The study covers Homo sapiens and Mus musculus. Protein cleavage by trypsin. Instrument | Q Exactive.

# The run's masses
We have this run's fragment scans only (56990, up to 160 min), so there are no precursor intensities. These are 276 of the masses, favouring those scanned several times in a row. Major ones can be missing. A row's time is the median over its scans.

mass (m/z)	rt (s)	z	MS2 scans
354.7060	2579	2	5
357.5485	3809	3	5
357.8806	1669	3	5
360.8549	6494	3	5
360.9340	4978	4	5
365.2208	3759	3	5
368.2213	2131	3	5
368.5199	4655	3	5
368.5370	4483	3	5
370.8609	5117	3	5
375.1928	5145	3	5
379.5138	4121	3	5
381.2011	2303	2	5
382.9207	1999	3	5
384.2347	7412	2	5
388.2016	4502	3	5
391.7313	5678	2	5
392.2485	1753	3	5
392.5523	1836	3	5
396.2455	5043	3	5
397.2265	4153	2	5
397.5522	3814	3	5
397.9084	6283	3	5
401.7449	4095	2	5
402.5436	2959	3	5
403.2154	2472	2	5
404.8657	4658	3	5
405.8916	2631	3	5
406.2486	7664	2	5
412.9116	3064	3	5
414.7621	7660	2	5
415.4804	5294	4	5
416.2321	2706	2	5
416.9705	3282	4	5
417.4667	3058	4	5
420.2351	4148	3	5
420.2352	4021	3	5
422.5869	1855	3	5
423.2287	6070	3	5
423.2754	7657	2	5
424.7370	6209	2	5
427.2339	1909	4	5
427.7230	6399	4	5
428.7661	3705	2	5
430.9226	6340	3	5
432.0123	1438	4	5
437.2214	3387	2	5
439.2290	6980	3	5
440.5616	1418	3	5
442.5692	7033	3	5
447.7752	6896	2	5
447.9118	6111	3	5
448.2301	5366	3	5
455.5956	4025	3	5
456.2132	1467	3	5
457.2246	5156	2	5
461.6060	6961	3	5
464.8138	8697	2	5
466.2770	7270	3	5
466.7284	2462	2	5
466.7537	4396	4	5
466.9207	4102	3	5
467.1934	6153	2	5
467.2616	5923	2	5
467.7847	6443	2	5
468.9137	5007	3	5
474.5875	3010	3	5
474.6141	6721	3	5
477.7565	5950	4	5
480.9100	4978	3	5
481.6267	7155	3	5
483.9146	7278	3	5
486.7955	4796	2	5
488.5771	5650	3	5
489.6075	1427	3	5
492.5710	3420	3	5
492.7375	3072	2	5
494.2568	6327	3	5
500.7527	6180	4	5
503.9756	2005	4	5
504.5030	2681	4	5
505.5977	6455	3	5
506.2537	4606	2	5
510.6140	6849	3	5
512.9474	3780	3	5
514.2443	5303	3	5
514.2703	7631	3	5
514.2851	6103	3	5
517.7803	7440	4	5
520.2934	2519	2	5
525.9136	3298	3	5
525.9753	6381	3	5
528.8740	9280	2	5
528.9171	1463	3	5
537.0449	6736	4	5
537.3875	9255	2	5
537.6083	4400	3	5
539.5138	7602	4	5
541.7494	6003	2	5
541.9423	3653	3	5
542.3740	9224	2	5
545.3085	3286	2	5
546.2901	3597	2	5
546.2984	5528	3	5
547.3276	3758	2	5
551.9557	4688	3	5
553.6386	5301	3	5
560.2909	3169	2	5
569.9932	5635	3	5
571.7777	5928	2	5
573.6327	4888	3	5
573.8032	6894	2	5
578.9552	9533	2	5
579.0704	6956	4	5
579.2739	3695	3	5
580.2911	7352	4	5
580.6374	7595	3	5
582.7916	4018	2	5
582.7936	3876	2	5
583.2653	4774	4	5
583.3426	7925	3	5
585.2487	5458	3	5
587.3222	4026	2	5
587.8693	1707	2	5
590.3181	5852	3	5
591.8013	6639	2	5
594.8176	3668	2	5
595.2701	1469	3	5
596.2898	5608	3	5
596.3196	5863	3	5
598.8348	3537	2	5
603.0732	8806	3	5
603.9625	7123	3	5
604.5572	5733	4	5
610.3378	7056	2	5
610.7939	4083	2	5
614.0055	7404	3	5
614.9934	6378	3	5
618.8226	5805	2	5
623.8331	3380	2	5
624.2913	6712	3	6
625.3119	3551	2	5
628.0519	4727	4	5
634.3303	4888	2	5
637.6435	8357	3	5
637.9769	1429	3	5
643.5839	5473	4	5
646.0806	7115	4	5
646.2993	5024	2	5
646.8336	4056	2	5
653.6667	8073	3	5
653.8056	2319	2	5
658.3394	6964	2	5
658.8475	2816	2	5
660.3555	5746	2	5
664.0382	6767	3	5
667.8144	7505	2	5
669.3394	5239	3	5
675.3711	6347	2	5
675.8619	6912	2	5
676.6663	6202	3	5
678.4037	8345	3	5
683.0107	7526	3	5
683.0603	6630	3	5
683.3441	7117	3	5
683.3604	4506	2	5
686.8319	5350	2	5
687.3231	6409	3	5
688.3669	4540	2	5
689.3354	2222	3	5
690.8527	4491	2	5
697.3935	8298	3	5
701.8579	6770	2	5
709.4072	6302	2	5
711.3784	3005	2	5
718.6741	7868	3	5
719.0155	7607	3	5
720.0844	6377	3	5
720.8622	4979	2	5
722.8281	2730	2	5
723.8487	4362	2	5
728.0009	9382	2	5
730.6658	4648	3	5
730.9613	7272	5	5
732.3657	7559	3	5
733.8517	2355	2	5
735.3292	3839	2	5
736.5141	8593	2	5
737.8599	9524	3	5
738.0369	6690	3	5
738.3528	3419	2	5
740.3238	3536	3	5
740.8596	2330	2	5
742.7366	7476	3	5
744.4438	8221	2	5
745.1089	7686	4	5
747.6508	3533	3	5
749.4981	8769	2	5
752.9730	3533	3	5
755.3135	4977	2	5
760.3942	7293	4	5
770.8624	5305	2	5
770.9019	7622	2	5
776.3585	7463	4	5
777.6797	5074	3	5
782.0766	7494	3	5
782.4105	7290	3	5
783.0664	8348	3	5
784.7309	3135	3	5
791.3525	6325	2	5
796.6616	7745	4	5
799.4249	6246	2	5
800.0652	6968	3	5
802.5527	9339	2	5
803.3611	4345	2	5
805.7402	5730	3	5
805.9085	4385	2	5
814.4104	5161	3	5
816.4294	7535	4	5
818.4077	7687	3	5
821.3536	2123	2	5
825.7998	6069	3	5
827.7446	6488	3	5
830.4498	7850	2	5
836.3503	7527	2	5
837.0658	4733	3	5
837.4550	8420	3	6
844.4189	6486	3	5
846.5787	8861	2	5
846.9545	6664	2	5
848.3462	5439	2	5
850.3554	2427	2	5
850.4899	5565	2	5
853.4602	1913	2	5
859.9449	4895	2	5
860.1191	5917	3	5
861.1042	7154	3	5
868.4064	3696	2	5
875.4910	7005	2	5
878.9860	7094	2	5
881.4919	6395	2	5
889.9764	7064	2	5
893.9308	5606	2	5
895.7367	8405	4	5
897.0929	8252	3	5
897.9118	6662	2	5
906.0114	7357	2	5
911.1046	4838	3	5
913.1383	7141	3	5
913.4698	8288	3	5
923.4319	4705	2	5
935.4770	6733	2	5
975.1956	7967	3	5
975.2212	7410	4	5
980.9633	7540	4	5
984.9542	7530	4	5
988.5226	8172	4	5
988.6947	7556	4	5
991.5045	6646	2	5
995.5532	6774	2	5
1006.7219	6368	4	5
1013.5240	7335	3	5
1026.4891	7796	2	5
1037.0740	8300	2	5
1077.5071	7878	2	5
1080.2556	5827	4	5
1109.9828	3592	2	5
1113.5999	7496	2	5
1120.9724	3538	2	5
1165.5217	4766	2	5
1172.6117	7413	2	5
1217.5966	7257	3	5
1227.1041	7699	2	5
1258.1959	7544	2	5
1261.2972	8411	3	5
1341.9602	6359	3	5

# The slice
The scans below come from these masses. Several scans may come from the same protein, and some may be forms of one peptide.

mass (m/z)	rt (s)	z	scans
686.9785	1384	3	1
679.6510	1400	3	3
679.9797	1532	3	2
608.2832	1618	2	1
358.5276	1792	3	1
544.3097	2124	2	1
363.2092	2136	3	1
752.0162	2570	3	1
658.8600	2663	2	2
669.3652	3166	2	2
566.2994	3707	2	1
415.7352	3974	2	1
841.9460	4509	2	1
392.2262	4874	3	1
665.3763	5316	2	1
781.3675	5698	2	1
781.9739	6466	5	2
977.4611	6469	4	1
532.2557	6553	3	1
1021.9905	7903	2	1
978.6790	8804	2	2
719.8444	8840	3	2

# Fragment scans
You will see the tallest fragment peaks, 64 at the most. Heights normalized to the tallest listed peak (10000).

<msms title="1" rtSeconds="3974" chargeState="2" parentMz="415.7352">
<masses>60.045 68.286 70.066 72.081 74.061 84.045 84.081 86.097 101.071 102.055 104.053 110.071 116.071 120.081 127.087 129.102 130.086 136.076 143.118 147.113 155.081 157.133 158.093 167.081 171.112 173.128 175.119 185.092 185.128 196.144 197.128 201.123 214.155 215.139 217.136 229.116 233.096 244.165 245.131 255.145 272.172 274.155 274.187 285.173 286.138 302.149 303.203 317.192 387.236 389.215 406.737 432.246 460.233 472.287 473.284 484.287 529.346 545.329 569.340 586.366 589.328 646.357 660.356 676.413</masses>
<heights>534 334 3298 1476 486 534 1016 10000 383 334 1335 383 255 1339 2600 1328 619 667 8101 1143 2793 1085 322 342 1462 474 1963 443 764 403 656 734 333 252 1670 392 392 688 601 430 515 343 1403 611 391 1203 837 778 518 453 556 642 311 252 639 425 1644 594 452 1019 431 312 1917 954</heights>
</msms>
Peaks accounted for: {"147.113": "y(1) +K", "303.203": "y(3) +GV", "432.246": "y(4) +E", "545.329": "y(5) +I", "660.356": "y(6) +D", "171.112": "b(2) +GL", "286.138": "b(3) +D", "129.102": "y(1)-H2O", "130.086": "y(1)-NH3", "143.118": "a(2)", "72.081": "V immonium", "84.045": "E-H2O immonium", "84.081": "K-NH3 immonium", "86.097": "L/I immonium", "102.055": "E immonium"}
Call: GLDIEGVK
Assignment confidence: 0.99
Next best: -

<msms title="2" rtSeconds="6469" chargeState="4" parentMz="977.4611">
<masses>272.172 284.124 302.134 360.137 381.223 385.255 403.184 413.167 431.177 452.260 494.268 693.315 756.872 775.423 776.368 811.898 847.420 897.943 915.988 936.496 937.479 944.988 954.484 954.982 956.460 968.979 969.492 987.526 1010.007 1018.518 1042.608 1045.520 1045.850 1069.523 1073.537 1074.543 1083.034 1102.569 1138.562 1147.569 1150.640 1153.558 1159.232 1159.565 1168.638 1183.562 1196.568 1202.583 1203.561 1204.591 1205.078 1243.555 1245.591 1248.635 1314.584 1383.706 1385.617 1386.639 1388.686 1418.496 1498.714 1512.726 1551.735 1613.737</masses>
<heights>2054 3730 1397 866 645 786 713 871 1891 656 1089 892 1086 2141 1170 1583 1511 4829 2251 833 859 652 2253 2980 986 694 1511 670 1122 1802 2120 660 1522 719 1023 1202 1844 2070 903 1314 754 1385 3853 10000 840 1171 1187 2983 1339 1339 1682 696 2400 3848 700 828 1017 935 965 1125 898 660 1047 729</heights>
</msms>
Peaks accounted for: {"381.223": "y(3) +HPK", "452.260": "y(4) +A", "936.496": "y(8)", "1073.537": "y(9) +H", "1202.583": "y(10) +E", "1388.686": "y(12) +SV", "1551.735": "y(13) +Y", "776.368": "y(13)²⁺", "811.898": "y(14)²⁺ +A", "847.420": "y(15)²⁺ +A", "897.943": "y(16)²⁺ +T", "954.484": "y(17)²⁺ +I", "1018.518": "y(18)²⁺ +Q", "1083.034": "y(19)²⁺ +E", "1147.569": "y(20)²⁺ +Q(deam)", "1205.078": "y(21)²⁺ +D", "1045.850": "y(28)³⁺", "1159.565": "y(31)³⁺ +PED", "1245.591": "y(33)³⁺ +EE", "302.134": "b(3) +ATE", "431.177": "b(4) +E", "1243.555": "b(11)", "1314.584": "b(12) +A", "1385.617": "b(13) +A", "693.315": "b(13)²⁺", "1498.714": "b(14) +L", "1613.737": "b(15) +D", "1010.007": "y(18)-NH3²⁺", "1138.562": "y(20)-H2O²⁺", "1196.568": "y(21)-NH3²⁺", "284.124": "b(3)-H2O", "413.167": "b(4)-H2O", "403.184": "a(4)", "954.982": "y(17)²⁺ isotope", "1074.543": "y(9) isotope"}
Call: ATEEPEDVRSEAALDQ(deam)EQITAAYSVEHNQLEAHPK
Assignment confidence: 0.75
Next best: ATEEPEDVRSEAALDQEQITAAYSVEHNQLEAHPK at M+1 (prob. 0.15)
A deamidated peptide is hard to tell from a heavier isotope of the unmodified one.

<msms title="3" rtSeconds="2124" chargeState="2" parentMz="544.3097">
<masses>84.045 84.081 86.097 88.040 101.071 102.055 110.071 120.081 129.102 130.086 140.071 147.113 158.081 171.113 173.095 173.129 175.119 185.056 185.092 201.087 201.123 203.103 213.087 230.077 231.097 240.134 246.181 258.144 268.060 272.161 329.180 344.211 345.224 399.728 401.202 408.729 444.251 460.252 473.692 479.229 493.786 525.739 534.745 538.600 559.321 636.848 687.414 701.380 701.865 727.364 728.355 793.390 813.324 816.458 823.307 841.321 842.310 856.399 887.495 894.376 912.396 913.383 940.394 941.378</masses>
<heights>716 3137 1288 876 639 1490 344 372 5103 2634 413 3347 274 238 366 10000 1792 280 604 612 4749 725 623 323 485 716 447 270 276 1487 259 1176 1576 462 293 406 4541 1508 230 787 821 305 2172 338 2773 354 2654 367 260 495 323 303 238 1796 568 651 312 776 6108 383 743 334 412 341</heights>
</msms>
Peaks accounted for: {"175.119": "y(1) +R", "345.224": "y(3) +AV", "460.252": "y(4) +D", "559.321": "y(5) +V", "687.414": "y(6) +K", "344.211": "y(6)²⁺", "816.458": "y(7) +E", "408.729": "y(7)²⁺", "887.495": "y(8) +A", "444.251": "y(8)²⁺", "493.786": "y(9)²⁺ +V", "201.123": "b(2) +TV", "272.161": "b(3) +A", "401.202": "b(4) +E", "399.728": "y(7)-H2O²⁺", "173.129": "a(2)", "171.113": "internal VA", "201.087": "internal AE", "240.134": "internal EK-H2O", "258.144": "internal EK", "329.180": "internal AEK", "84.045": "E-H2O immonium", "84.081": "K-NH3 immonium", "88.040": "D immonium", "102.055": "E immonium"}
Call: TVAEKVDAVR
Assignment confidence: 0.99
Next best: -

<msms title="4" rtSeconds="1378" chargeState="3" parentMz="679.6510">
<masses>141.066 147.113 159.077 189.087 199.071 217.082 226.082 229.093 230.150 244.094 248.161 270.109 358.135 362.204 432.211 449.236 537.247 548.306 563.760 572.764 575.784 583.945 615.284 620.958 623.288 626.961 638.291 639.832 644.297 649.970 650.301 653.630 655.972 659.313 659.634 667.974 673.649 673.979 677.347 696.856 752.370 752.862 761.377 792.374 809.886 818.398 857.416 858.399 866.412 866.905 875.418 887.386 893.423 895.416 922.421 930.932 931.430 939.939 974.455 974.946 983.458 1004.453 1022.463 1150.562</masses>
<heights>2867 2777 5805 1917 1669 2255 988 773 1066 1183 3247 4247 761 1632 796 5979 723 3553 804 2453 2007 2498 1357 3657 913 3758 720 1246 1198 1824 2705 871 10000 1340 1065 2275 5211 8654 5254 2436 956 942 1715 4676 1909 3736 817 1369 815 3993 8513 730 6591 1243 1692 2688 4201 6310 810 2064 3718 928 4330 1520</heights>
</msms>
Peaks accounted for: {"147.113": "y(1) +K", "248.161": "y(2) +T", "362.204": "y(3) +N", "449.236": "y(4) +S", "548.306": "y(5) +V", "677.347": "y(6) +E", "792.374": "y(7) +D", "893.423": "y(8) +T", "1022.463": "y(9) +E", "1150.562": "y(10) +K", "575.784": "y(10)²⁺", "639.832": "y(11)²⁺ +K", "696.856": "y(12)²⁺ +N", "761.377": "y(13)²⁺ +E", "818.398": "y(14)²⁺ +N", "875.418": "y(15)²⁺ +N", "583.945": "y(15)³⁺", "939.939": "y(16)²⁺ +E", "626.961": "y(16)³⁺", "983.458": "y(17)²⁺ +S", "655.972": "y(17)³⁺", "159.077": "b(2) +AS", "887.386": "b(8)", "572.764": "b(10)²⁺ +KE", "623.288": "b(11)²⁺ +T", "230.150": "y(2)-H2O", "432.211": "y(4)-NH3", "1004.453": "y(9)-H2O", "752.370": "y(13)-H2O²⁺", "752.862": "y(13)-NH3²⁺", "809.886": "y(14)-NH3²⁺", "866.412": "y(15)-H2O²⁺", "866.905": "y(15)-NH3²⁺", "930.932": "y(16)-H2O²⁺", "931.430": "y(16)-NH3²⁺", "974.455": "y(17)-H2O²⁺", "974.946": "y(17)-NH3²⁺", "141.066": "b(2)-H2O", "270.109": "b(3)-H2O", "563.760": "b(10)-H2O²⁺", "673.649": "precursor-H2O³⁺", "673.979": "precursor-NH3³⁺", "189.087": "internal SE-CO", "199.071": "internal SE-H2O", "217.082": "internal SE", "226.082": "internal EN-H2O", "229.093": "internal NN", "244.094": "internal EN", "358.135": "internal ENN"}
Call: ASENNENKKETDEVSNTK
Assignment confidence: 0.99
Next best: -

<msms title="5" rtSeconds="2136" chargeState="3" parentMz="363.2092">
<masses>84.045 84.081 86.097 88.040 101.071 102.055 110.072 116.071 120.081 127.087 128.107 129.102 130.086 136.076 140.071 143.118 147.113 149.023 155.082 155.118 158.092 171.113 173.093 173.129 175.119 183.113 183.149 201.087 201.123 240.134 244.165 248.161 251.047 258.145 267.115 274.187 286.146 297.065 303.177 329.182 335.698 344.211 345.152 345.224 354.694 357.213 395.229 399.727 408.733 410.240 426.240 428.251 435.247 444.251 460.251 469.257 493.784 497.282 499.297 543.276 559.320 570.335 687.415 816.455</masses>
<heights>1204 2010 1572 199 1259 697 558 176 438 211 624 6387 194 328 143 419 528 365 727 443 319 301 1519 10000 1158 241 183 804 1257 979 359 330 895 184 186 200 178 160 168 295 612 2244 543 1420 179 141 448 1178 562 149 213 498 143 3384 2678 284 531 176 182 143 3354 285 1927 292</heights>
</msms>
Same neutral mass as scan 3, in a different charge state and at about the same time. The peaks in common include that scan's y(4), y(5), y(6), y(6)²⁺, y(7), y(7)²⁺, y(8)²⁺ and y(9)²⁺.
Peaks accounted for: {"175.119": "y(1) +R", "274.187": "y(2) +V", "345.224": "y(3) +A", "460.251": "y(4) +D", "559.320": "y(5) +V", "687.415": "y(6) +K", "344.211": "y(6)²⁺", "816.455": "y(7) +E", "408.733": "y(7)²⁺", "444.251": "y(8)²⁺ +A", "493.784": "y(9)²⁺ +V", "201.123": "b(2) +TV", "158.092": "y(1)-NH3", "335.698": "y(6)-NH3²⁺", "399.727": "y(7)-H2O²⁺", "435.247": "y(8)-H2O²⁺", "183.113": "b(2)-H2O", "173.129": "a(2)", "244.165": "a(3)", "143.118": "internal VA-CO", "171.113": "internal VA", "173.093": "internal AE-CO", "201.087": "internal AE", "240.134": "internal EK-H2O", "258.145": "internal EK", "329.182": "internal AEK", "357.213": "internal EKV", "428.251": "internal VAEK", "84.045": "E-H2O immonium", "84.081": "K-NH3 immonium", "88.040": "D immonium", "102.055": "E immonium"}
Call: TVAEKVDAVR
Assignment confidence: 0.99
Next best: -

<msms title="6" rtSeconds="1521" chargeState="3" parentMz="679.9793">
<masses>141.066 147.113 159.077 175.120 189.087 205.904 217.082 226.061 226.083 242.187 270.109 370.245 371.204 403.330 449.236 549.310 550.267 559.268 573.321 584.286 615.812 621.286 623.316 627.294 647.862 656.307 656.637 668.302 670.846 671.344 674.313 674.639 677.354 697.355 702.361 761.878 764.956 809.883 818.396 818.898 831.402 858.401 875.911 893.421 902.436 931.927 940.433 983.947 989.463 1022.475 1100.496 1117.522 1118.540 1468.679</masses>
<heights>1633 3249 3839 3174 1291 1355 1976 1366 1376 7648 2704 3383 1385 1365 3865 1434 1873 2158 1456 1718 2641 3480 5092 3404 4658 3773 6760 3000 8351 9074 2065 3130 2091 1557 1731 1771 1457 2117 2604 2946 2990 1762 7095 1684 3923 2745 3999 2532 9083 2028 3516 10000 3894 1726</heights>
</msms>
Compared with scan 4, this peptide measures about 0.98 Da heavier. Shared peaks include that scan's b(2), y(1), y(4), y(6), y(8) and y(9). Moved by the same mass, divided by the ion's charge: scan 4's y(12)²⁺ to 697.355, y(13)²⁺ to 761.878, y(14)²⁺ to 818.898, y(15)²⁺ to 875.911, y(16)²⁺ to 940.433.
Peaks accounted for: {"147.113": "y(1) +K", "449.236": "y(4) +SNT", "677.354": "y(6) +EV", "893.421": "y(8) +TD", "1022.475": "y(9) +E", "697.355": "y(12)²⁺ +N(deam)KK", "761.878": "y(13)²⁺ +E", "818.898": "y(14)²⁺ +N", "875.911": "y(15)²⁺ +N", "940.433": "y(16)²⁺ +E", "627.294": "y(16)³⁺", "983.947": "y(17)²⁺ +S", "656.307": "y(17)³⁺", "159.077": "b(2) +AS", "809.883": "y(14)-H2O²⁺", "931.927": "y(16)-NH3²⁺", "141.066": "b(2)-H2O", "270.109": "b(3)-H2O", "674.313": "precursor-NH3³⁺", "656.637": "y(17)³⁺ isotope"}
Call: ASENNEN(deam)KKETDEVSNTK
Assignment confidence: 0.55
Next best: ASEN(deam)NENKKETDEVSNTK (prob. 0.30); ASENN(deam)ENKKETDEVSNTK (prob. 0.10)
Same sequence; the site is what is uncertain.

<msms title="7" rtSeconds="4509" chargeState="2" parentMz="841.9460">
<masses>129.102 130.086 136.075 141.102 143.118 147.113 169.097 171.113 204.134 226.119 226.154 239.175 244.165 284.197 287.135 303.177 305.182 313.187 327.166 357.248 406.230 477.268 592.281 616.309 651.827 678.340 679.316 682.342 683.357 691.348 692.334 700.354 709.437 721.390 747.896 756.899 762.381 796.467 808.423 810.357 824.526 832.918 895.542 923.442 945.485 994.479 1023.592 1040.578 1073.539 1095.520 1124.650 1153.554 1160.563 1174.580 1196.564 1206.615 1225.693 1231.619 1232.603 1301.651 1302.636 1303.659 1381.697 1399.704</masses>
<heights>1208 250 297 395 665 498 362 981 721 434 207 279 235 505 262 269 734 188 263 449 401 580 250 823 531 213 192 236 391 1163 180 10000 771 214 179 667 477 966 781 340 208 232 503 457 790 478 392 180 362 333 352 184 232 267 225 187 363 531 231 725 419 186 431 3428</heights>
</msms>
Peaks accounted for: {"147.113": "y(1) +K", "204.134": "y(2) +G", "305.182": "y(3) +T", "406.230": "y(4) +T", "477.268": "y(5) +A", "721.390": "y(7) +MI", "808.423": "y(8) +S", "945.485": "y(9) +H", "1073.539": "y(10) +Q", "1174.580": "y(11) +T", "1231.619": "y(12) +G", "616.309": "y(12)²⁺", "1302.636": "y(13) +A", "651.827": "y(13)²⁺", "1399.704": "y(14) +P", "700.354": "y(14)²⁺", "756.899": "y(15)²⁺ +I", "171.113": "b(2) +GL", "284.197": "b(3) +I", "129.102": "y(1)-H2O", "130.086": "y(1)-NH3", "1381.697": "y(14)-H2O", "691.348": "y(14)-H2O²⁺", "747.896": "y(15)-H2O²⁺", "143.118": "a(2)", "141.102": "internal PA-CO", "169.097": "internal PA", "226.119": "internal PAG", "287.135": "internal GTQ", "327.166": "internal PAGT", "592.281": "internal PAGTQH"}
Call: GLIPAGTQHSMIATTGK
Assignment confidence: 0.99
Next best: -

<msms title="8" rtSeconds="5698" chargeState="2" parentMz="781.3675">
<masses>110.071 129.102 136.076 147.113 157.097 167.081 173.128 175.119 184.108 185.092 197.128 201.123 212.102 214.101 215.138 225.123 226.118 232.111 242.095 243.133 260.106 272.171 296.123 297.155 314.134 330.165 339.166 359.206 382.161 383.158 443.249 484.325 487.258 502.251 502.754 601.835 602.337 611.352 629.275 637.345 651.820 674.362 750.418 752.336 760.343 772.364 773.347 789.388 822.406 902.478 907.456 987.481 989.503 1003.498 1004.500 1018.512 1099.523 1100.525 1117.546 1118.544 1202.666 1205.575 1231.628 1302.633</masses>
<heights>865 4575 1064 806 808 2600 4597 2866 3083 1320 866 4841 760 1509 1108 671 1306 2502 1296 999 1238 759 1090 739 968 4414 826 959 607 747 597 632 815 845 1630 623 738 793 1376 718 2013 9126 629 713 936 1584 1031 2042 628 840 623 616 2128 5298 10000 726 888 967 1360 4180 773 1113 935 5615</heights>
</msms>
Peaks accounted for: {"175.119": "y(1) +R", "272.171": "y(2) +P", "359.206": "y(3) +S", "674.362": "y(6) +PAF", "789.388": "y(7) +D", "902.478": "y(8) +L", "989.503": "y(9) +S", "1118.544": "y(10) +E", "1205.575": "y(11) +S", "1302.633": "y(12) +P", "651.820": "y(12)²⁺", "260.106": "b(2) +QM", "773.347": "b(7)", "1100.525": "y(10)-H2O", "242.095": "b(2)-H2O", "232.111": "a(2)", "772.364": "precursor-H2O²⁺", "296.123": "internal PSE-H2O", "314.134": "internal PSE", "629.275": "internal PSESLD"}
Call: QMPSESLDPAFSPR
Assignment confidence: 0.99
Next best: -
Likely interfering peptide: SLELNPNNSTAMLR/2 at m/z 780.39, with b(2) 201.123, b(3) 330.165, b(4) 443.249, y(9) 1003.498, y(10) 1117.546

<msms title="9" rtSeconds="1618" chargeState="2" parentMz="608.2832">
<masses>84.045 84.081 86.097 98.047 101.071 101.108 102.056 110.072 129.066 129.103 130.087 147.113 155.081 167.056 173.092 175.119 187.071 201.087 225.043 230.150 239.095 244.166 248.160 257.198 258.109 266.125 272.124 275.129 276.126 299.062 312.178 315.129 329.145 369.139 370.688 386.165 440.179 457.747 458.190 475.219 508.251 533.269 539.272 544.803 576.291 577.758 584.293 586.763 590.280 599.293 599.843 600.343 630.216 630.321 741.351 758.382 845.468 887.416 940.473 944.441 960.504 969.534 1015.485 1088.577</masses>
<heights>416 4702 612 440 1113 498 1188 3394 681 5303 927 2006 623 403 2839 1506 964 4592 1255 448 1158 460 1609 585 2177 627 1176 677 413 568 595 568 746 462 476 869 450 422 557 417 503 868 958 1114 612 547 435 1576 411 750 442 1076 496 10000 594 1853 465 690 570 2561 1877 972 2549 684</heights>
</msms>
Peaks accounted for: {"175.119": "y(1) +R", "533.269": "y(5)", "630.321": "y(6) +P", "758.382": "y(7) +Q", "887.416": "y(8) +E", "944.441": "y(9) +G", "1015.485": "y(10) +A", "508.251": "y(10)²⁺", "201.087": "b(2) +AE", "272.124": "b(3) +A", "329.145": "b(4) +G", "458.190": "b(5) +E", "741.351": "y(7)-NH3", "370.688": "y(7)-H2O²⁺", "440.179": "b(5)-H2O", "173.092": "a(2)", "258.109": "internal EAG", "315.129": "internal GEQ", "386.165": "internal AGEQ", "84.045": "E-H2O immonium", "101.071": "Q immonium", "102.056": "E immonium"}
Call: AEAGEQPGTAER
Assignment confidence: 0.99
Next best: -

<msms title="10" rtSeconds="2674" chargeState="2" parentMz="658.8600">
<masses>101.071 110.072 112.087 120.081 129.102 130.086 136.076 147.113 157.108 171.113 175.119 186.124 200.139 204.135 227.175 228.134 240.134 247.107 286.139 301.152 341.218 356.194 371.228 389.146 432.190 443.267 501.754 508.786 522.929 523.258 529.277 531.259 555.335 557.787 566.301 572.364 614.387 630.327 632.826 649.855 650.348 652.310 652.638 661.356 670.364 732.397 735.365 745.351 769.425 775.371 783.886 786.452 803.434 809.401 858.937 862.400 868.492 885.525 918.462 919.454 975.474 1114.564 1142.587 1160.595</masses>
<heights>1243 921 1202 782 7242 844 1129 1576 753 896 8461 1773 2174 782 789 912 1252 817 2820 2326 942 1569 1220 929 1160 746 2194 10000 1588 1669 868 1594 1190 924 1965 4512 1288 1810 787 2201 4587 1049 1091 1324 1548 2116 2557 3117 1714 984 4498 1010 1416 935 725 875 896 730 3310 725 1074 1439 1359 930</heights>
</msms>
Peaks accounted for: {"175.119": "y(1) +R", "572.364": "y(4) +IQR", "786.452": "y(6) +VD", "885.525": "y(7) +V", "443.267": "y(7)²⁺", "508.786": "y(8)²⁺ +M", "566.301": "y(9)²⁺ +D", "186.124": "b(2) +GK", "301.152": "b(3) +D", "432.190": "b(4) +M", "531.259": "b(5) +V", "630.327": "b(6) +V", "745.351": "b(7) +D", "157.108": "y(1)-H2O", "555.335": "y(4)-NH3", "670.364": "y(5)-NH3", "769.425": "y(6)-NH3", "868.492": "y(7)-NH3", "1114.564": "y(9)-NH3", "557.787": "y(9)-NH3²⁺", "649.855": "precursor-H2O²⁺", "650.348": "precursor-NH3²⁺", "101.071": "Q immonium", "112.087": "R-NH3 immonium"}
Call: GKDMVVDIQRR
Assignment confidence: 0.99
Next best: -

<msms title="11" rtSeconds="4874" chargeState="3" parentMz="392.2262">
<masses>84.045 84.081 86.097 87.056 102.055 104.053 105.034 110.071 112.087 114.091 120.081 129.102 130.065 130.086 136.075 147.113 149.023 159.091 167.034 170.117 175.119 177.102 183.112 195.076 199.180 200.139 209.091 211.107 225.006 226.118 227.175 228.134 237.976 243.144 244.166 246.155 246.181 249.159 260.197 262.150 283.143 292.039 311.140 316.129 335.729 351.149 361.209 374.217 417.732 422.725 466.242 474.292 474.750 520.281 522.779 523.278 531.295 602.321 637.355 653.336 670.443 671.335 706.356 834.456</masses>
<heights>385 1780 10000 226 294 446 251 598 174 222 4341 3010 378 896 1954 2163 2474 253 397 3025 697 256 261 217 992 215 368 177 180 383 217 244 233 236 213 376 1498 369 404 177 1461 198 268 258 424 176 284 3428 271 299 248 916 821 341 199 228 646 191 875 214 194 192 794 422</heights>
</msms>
Peaks accounted for: {"147.113": "y(1) +K", "260.197": "y(2) +L", "520.281": "y(4) +EM", "706.356": "y(5) +W", "834.456": "y(6) +K", "417.732": "y(6)²⁺", "474.750": "y(7)²⁺ +N", "531.295": "y(8)²⁺ +L", "227.175": "b(2) +IL", "129.102": "y(1)-H2O", "130.086": "y(1)-NH3", "466.242": "y(7)-NH3²⁺", "522.779": "y(8)-NH3²⁺", "199.180": "a(2)", "200.139": "internal LN-CO", "228.134": "internal LN", "243.144": "internal NK", "316.129": "internal WE", "84.045": "E-H2O immonium", "84.081": "K-NH3 immonium", "86.097": "L/I immonium", "87.056": "N immonium", "102.055": "E immonium", "104.053": "M immonium", "159.091": "W immonium", "523.278": "y(8)-NH3²⁺ isotope"}
Call: ILNKWEMLK
Assignment confidence: 0.99
Next best: -

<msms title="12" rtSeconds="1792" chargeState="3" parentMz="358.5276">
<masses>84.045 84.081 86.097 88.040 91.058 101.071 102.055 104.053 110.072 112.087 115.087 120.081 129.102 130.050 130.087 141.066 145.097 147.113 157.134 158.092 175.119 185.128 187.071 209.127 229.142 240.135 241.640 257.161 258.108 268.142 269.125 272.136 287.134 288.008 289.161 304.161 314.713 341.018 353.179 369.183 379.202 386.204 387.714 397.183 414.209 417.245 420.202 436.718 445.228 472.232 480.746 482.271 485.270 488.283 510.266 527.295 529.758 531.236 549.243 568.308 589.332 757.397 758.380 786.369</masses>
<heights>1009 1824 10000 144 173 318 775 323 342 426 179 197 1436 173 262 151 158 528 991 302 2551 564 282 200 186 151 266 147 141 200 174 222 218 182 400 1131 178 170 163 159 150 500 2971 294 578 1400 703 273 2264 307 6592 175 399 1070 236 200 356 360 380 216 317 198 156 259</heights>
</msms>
Peaks accounted for: {"175.119": "y(1) +R", "304.161": "y(2) +E", "417.245": "y(3) +L", "209.127": "y(3)²⁺", "387.714": "y(6)²⁺ +SNR", "445.228": "y(7)²⁺ +D", "480.746": "y(8)²⁺ +A", "185.128": "b(2) +IA", "158.092": "y(1)-NH3", "287.134": "y(2)-NH3", "757.397": "y(6)-NH3", "379.202": "y(6)-NH3²⁺", "436.718": "y(7)-NH3²⁺", "472.232": "y(8)-NH3²⁺", "157.134": "a(2)", "187.071": "internal AD", "84.045": "E-H2O immonium", "86.097": "L/I immonium", "88.040": "D immonium", "102.055": "E immonium", "112.087": "R-NH3 immonium"}
Call: IADSNRLER
Assignment confidence: 0.99
Next best: -
Likely interfering peptide: QREIEMNR/3 at m/z 359.18, with y(2) 289.161, b(3) 414.209, y(3) 420.202, b(4) 527.295, y(4) 549.243

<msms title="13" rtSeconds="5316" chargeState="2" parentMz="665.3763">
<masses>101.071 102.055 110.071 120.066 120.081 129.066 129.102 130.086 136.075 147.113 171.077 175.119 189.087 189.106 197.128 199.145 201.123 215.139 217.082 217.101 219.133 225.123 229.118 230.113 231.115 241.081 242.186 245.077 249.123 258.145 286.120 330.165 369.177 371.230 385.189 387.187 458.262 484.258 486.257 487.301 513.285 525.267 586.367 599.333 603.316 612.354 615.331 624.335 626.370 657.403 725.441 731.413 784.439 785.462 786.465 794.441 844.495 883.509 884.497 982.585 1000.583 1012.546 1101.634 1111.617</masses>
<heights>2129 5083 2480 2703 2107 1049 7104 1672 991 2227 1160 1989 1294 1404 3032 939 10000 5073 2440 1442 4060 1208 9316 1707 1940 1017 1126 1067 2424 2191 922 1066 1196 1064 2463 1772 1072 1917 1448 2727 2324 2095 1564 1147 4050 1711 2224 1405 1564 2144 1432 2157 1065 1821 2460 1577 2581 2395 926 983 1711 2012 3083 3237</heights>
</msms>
Peaks accounted for: {"175.119": "y(1) +R", "1000.583": "y(8)", "330.165": "b(3) +ELS", "458.262": "b(4) +K", "586.367": "b(5) +K", "657.403": "b(6) +A", "785.462": "b(7) +Q", "982.585": "y(8)-H2O", "225.123": "b(2)-H2O", "102.055": "a(1)", "215.139": "a(2)", "101.071": "Q immonium"}
Call: ELSKKAQQEIR
Assignment confidence: 0.70
Next best: -

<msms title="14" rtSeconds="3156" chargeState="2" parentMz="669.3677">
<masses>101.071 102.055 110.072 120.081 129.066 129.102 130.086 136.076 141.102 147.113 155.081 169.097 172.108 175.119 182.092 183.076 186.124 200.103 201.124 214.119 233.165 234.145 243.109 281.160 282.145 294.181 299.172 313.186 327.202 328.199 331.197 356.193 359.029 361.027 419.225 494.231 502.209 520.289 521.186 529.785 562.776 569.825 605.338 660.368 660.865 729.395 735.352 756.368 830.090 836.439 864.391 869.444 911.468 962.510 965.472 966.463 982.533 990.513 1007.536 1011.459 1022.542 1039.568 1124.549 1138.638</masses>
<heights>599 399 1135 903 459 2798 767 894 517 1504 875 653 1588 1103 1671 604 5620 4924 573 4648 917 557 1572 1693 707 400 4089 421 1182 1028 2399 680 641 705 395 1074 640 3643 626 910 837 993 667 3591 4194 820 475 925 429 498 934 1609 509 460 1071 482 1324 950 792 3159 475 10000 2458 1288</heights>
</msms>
Peaks accounted for: {"147.113": "y(1) +K", "234.145": "y(2) +S", "331.197": "y(3) +P", "729.395": "y(7)", "1039.568": "y(10) +PGR", "520.289": "y(10)²⁺", "1138.638": "y(11) +V", "569.825": "y(11)²⁺", "605.338": "y(12)²⁺ +A", "200.103": "b(2) +QA", "299.172": "b(3) +V", "1007.536": "b(10)", "129.102": "y(1)-H2O", "130.086": "y(1)-NH3", "313.186": "y(3)-H2O", "356.193": "y(7)-H2O²⁺", "1022.542": "y(10)-NH3", "182.092": "b(2)-H2O", "183.076": "b(2)-NH3", "281.160": "b(3)-H2O", "282.145": "b(3)-NH3", "990.513": "b(10)-NH3", "101.071": "a(1)", "172.108": "a(2)", "660.368": "precursor-H2O²⁺", "155.081": "internal PG", "120.081": "F immonium", "660.865": "precursor-H2O²⁺ isotope"}
Call: QAVPGRPGPFPSK
Assignment confidence: 0.99
Next best: -
Likely interfering peptide: NVIFEDEEKSK/2 at m/z 669.33, with b(2) 214.119, b(3) 327.202, y(6) 735.352, y(7) 864.391, y(8) 1011.459, y(9) 1124.549

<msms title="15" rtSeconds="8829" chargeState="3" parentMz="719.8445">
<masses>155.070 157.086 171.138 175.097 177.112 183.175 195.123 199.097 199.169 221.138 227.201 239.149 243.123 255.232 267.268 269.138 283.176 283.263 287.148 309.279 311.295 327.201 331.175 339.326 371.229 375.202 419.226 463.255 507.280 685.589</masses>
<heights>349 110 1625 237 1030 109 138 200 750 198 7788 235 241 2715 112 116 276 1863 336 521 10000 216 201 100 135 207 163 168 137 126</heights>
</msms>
Peaks accounted for: -
Call: not identified

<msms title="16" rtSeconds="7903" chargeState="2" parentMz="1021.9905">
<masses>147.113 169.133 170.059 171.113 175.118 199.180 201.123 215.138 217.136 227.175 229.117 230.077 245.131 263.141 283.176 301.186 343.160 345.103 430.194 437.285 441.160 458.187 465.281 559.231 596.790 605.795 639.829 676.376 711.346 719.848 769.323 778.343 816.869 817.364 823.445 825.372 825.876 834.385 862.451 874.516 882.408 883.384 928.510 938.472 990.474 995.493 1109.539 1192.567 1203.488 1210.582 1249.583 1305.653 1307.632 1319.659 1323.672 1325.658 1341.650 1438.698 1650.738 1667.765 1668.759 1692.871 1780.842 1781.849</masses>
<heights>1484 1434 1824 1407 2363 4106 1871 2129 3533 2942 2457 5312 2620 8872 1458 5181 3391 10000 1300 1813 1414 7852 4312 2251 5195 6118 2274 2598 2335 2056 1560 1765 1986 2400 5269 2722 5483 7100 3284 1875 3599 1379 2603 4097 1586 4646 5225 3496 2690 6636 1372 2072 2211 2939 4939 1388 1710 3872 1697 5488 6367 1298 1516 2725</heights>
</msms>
Peaks accounted for: -
Call: none found

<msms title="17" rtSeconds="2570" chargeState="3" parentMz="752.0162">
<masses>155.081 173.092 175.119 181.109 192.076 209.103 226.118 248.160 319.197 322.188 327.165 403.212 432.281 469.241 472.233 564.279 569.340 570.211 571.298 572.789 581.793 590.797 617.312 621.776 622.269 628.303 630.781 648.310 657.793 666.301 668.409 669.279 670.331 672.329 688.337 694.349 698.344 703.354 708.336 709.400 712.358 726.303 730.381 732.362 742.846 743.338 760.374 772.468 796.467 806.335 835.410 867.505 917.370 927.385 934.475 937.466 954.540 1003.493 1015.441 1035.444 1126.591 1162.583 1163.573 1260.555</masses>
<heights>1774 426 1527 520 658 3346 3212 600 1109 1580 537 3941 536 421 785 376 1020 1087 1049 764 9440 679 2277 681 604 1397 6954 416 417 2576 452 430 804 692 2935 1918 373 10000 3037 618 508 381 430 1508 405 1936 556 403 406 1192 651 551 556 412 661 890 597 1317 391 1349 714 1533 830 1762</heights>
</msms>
Peaks accounted for: {"248.160": "y(2) +TK", "319.197": "y(3) +A", "432.281": "y(4) +I", "569.340": "y(5) +H", "668.409": "y(6) +V", "796.467": "y(7) +Q", "867.505": "y(8) +A", "954.540": "y(9) +S", "1126.591": "y(11) +GD", "209.103": "b(2) +AH", "322.188": "b(3) +L", "726.303": "b(7)", "927.385": "b(9) +SN", "712.358": "y(14)-H2O²⁺", "181.109": "a(2)"}
Call: AHLSSDDSNSNGDSAQVHIATK
Assignment confidence: 0.90
Next best: -

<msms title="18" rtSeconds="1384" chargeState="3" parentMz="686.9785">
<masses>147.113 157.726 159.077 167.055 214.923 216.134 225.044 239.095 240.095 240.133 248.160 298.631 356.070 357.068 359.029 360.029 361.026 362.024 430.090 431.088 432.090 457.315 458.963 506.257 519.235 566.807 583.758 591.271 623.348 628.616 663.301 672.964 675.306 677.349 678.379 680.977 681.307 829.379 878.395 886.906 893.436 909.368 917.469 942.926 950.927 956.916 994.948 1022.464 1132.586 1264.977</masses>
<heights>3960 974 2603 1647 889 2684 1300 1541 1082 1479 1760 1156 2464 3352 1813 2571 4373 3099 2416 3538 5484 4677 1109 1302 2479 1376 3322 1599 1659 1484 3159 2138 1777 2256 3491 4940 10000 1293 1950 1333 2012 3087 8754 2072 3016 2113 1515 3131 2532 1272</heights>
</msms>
Peaks accounted for: {"147.113": "y(1) +K", "248.160": "y(2) +T", "677.349": "y(6)", "1022.464": "y(9) +ETD", "829.379": "y(14)²⁺", "591.271": "y(15)³⁺ +N", "950.927": "y(16)²⁺ +E", "663.301": "y(17)³⁺ +S", "159.077": "b(2) +AS", "909.368": "b(8)", "519.235": "b(9)²⁺ +K", "583.758": "b(10)²⁺ +E", "956.916": "b(17)²⁺", "680.977": "precursor-H2O³⁺", "681.307": "precursor-NH3³⁺"}
Call: ASENNENKKETDEVSNTK + a sodium ion in place of a proton (+21.982 Da) (site open)
Assignment confidence: 0.40
Next best: -

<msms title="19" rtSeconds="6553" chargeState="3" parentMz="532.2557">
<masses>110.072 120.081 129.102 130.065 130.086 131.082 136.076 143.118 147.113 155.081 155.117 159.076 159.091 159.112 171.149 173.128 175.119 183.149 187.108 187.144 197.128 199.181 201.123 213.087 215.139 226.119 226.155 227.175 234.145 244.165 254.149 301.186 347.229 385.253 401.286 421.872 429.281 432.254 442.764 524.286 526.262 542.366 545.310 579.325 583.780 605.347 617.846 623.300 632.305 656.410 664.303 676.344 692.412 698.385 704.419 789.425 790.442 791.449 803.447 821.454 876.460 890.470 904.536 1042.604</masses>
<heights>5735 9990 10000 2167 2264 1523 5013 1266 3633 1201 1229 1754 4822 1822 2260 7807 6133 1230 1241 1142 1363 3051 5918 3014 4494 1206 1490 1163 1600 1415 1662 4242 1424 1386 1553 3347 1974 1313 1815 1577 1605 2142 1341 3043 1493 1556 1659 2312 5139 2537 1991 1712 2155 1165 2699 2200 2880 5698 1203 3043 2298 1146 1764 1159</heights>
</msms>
Peaks accounted for: -
Call: not identified

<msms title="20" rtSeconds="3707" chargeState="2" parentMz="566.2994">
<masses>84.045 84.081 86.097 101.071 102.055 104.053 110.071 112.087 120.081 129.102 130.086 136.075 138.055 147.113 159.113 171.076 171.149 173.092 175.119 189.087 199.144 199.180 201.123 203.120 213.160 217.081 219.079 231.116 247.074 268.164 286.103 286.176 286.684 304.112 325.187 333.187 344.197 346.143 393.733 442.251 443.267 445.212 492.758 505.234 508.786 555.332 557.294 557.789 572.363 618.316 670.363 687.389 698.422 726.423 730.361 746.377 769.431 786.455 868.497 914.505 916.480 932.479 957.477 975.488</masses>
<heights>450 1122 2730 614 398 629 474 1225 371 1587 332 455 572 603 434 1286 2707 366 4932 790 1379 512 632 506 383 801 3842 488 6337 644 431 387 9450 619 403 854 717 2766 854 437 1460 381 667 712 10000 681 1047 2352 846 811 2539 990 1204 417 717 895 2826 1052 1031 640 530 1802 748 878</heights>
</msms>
Compared with scan 10, this peptide measures about 185.12 Da lighter. The peaks in common include scan 10's y(1), y(4), y(6), y(7)²⁺ and y(8)²⁺. Moved by the same mass: that scan's b(4) to 247.074 (b(2) here), b(5) to 346.143 (b(3) here), b(6) to 445.212 (b(4) here).
Peaks accounted for: {"175.119": "y(1) +R", "572.363": "y(4) +IQR", "286.684": "y(4)²⁺", "687.389": "y(5) +D", "344.197": "y(5)²⁺", "786.455": "y(6) +V", "393.733": "y(6)²⁺", "443.267": "y(7)²⁺ +V", "508.786": "y(8)²⁺ +M", "247.074": "b(2) +DM", "346.143": "b(3) +V", "445.212": "b(4) +V", "957.477": "b(8)", "442.251": "y(3)-NH3", "555.332": "y(4)-NH3", "670.363": "y(5)-NH3", "769.431": "y(6)-NH3", "868.497": "y(7)-NH3", "219.079": "a(2)", "557.294": "precursor-H2O²⁺", "557.789": "precursor-NH3²⁺", "171.149": "internal VV-CO", "199.144": "internal VV", "203.120": "internal MV-CO", "231.116": "internal MV", "84.045": "Q-NH3 immonium", "86.097": "L/I immonium", "101.071": "Q immonium", "104.053": "M immonium", "112.087": "R-NH3 immonium"}
Call: DMVVDIQRR
Assignment confidence: 0.99
Next best: -

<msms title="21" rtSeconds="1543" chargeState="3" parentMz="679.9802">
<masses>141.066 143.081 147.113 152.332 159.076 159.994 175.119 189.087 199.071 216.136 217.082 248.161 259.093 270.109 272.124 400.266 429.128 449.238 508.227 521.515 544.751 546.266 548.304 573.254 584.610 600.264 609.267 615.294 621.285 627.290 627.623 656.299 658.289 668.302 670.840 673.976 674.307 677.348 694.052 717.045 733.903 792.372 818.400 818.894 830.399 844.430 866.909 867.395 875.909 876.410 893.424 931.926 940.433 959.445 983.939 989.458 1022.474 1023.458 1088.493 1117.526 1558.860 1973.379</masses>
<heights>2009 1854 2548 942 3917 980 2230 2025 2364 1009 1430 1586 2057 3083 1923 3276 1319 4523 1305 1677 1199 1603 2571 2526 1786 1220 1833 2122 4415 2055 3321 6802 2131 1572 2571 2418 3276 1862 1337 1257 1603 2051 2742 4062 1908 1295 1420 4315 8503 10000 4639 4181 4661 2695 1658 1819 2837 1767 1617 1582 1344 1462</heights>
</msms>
Peaks accounted for: {"147.113": "y(1) +K", "248.161": "y(2) +T", "449.238": "y(4) +SN", "548.304": "y(5) +V", "677.348": "y(6) +E", "792.372": "y(7) +D", "893.424": "y(8) +T", "1022.474": "y(9) +E", "818.400": "y(14)²⁺", "875.909": "y(15)²⁺ +N(deam)", "940.433": "y(16)²⁺ +E", "627.290": "y(16)³⁺", "983.939": "y(17)²⁺ +S", "656.299": "y(17)³⁺", "159.076": "b(2) +AS", "573.254": "b(10)²⁺", "866.909": "y(15)-H2O²⁺", "867.395": "y(15)-NH3²⁺", "931.926": "y(16)-NH3²⁺", "141.066": "b(2)-H2O", "270.109": "b(3)-H2O", "673.976": "precursor-H2O³⁺", "674.307": "precursor-NH3³⁺", "189.087": "internal SE-CO", "199.071": "internal SE-H2O", "217.082": "internal SE", "627.623": "y(16)³⁺ isotope", "818.894": "y(14)²⁺ isotope", "876.410": "y(15)²⁺ isotope"}
Call: ASEN(deam)NENKKETDEVSNTK
Assignment confidence: 0.40
Next best: ASENNEN(deam)KKETDEVSNTK (prob. 0.30); ASENN(deam)ENKKETDEVSNTK (prob. 0.25)
Same sequence; the site is what is uncertain.

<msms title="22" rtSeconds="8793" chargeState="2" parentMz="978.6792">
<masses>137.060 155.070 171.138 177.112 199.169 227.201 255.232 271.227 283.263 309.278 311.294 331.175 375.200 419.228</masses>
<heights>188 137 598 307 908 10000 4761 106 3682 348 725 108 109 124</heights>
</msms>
Peaks accounted for: -
Call: none found

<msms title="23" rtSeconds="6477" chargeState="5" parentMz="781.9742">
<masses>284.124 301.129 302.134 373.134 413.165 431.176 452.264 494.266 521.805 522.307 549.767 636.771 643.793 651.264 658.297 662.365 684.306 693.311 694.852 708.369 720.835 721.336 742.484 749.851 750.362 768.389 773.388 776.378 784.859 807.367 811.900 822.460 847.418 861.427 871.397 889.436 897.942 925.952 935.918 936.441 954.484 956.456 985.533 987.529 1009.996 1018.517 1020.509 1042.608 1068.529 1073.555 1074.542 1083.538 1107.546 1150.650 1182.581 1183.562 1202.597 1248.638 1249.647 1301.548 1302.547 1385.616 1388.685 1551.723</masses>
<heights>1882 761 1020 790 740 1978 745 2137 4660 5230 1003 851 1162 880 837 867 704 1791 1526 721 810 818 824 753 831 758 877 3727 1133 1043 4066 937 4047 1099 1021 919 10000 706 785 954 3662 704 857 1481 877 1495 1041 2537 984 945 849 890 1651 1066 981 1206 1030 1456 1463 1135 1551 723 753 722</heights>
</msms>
Peaks accounted for: {"452.264": "y(4)", "822.460": "y(7) +QLE", "1073.555": "y(9) +HN", "1202.597": "y(10) +E", "1388.685": "y(12) +SV", "694.852": "y(12)²⁺", "776.378": "y(13)²⁺ +Y", "811.900": "y(14)²⁺ +A", "847.418": "y(15)²⁺ +A", "897.942": "y(16)²⁺ +T", "954.484": "y(17)²⁺ +I", "1018.517": "y(18)²⁺ +Q", "302.134": "b(3) +ATE", "431.176": "b(4) +E", "1385.616": "b(13)", "693.311": "b(13)²⁺", "749.851": "b(14)²⁺ +L", "807.367": "b(15)²⁺ +D", "871.397": "b(16)²⁺ +Q", "935.918": "b(17)²⁺ +E", "889.436": "y(16)-NH3²⁺", "1009.996": "y(18)-NH3²⁺", "284.124": "b(3)-H2O", "413.165": "b(4)-H2O", "684.306": "b(13)-H2O²⁺", "373.134": "internal DQE"}
Call: ATEEPEDVRSEAALDQEQITAAYSVEHNQLEAHPK
Assignment confidence: 0.99
Next best: -

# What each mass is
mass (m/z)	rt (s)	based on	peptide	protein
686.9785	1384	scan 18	ASENNENKKETDEVSNTK + a sodium ion in place of a proton (+21.982 Da) (site open) (only a guess)	PRRC2C, if the peptide is right
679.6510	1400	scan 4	ASENNENKKETDEVSNTK	PRRC2C
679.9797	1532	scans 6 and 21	ASENNEN(deam)KKETDEVSNTK (site uncertain)	PRRC2C
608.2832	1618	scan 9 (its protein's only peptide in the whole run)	AEAGEQPGTAER	RRP1 (rests on one peptide)
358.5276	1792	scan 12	IADSNRLER	CDC42BPB
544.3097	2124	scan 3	TVAEKVDAVR	BRCC3
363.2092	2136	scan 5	TVAEKVDAVR	BRCC3
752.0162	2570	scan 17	AHLSSDDSNSNGDSAQVHIATK	AKAP11
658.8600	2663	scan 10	GKDMVVDIQRR	NUDC
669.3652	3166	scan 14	QAVPGRPGPFPSK	PRRC2C
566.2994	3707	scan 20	DMVVDIQRR	NUDC
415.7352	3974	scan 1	GLDIEGVK	DDX27
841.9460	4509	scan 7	GLIPAGTQHSMIATTGK	PRRC2C
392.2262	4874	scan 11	ILNKWEMLK	CDC42BPB (or a close relative)
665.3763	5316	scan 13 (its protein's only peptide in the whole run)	ELSKKAQQEIR (uncertain)	Ankle2, if the peptide is right (rests on one peptide)
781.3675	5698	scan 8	QMPSESLDPAFSPR	ABRAXAS2
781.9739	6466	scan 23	ATEEPEDVRSEAALDQEQITAAYSVEHNQLEAHPK	PRRC2C
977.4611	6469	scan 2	ATEEPEDVRSEAALDQ(deam)EQITAAYSVEHNQLEAHPK (uncertain)	PRRC2C
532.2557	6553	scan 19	not assigned	-
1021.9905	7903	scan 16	not assigned	-
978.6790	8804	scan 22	not assigned	-
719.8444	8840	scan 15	not assigned	-

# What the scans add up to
- Scans 2, 4, 6, 7, 14, 21 and 23: 4 peptides of Protein PRRC2C (PRRC2C, Q9Y520). These scans cover residues 357-374, 423-435, 825-859 and 2638-2654 of its 2896 residues. Scan 18 may belong here too.
- Scans 10 and 20: 2 peptides of Nuclear migration protein nudC (NUDC, Q9Y266). These scans cover residues 195-205 of its 331 residues.
- Scans 11 and 12: 2 peptides of Serine/threonine-protein kinase MRCK beta (CDC42BPB, Q9Y5S2). These scans cover residues 106-114 and 501-509 of its 1711 residues. 1 of the peptides could also come from a close relative.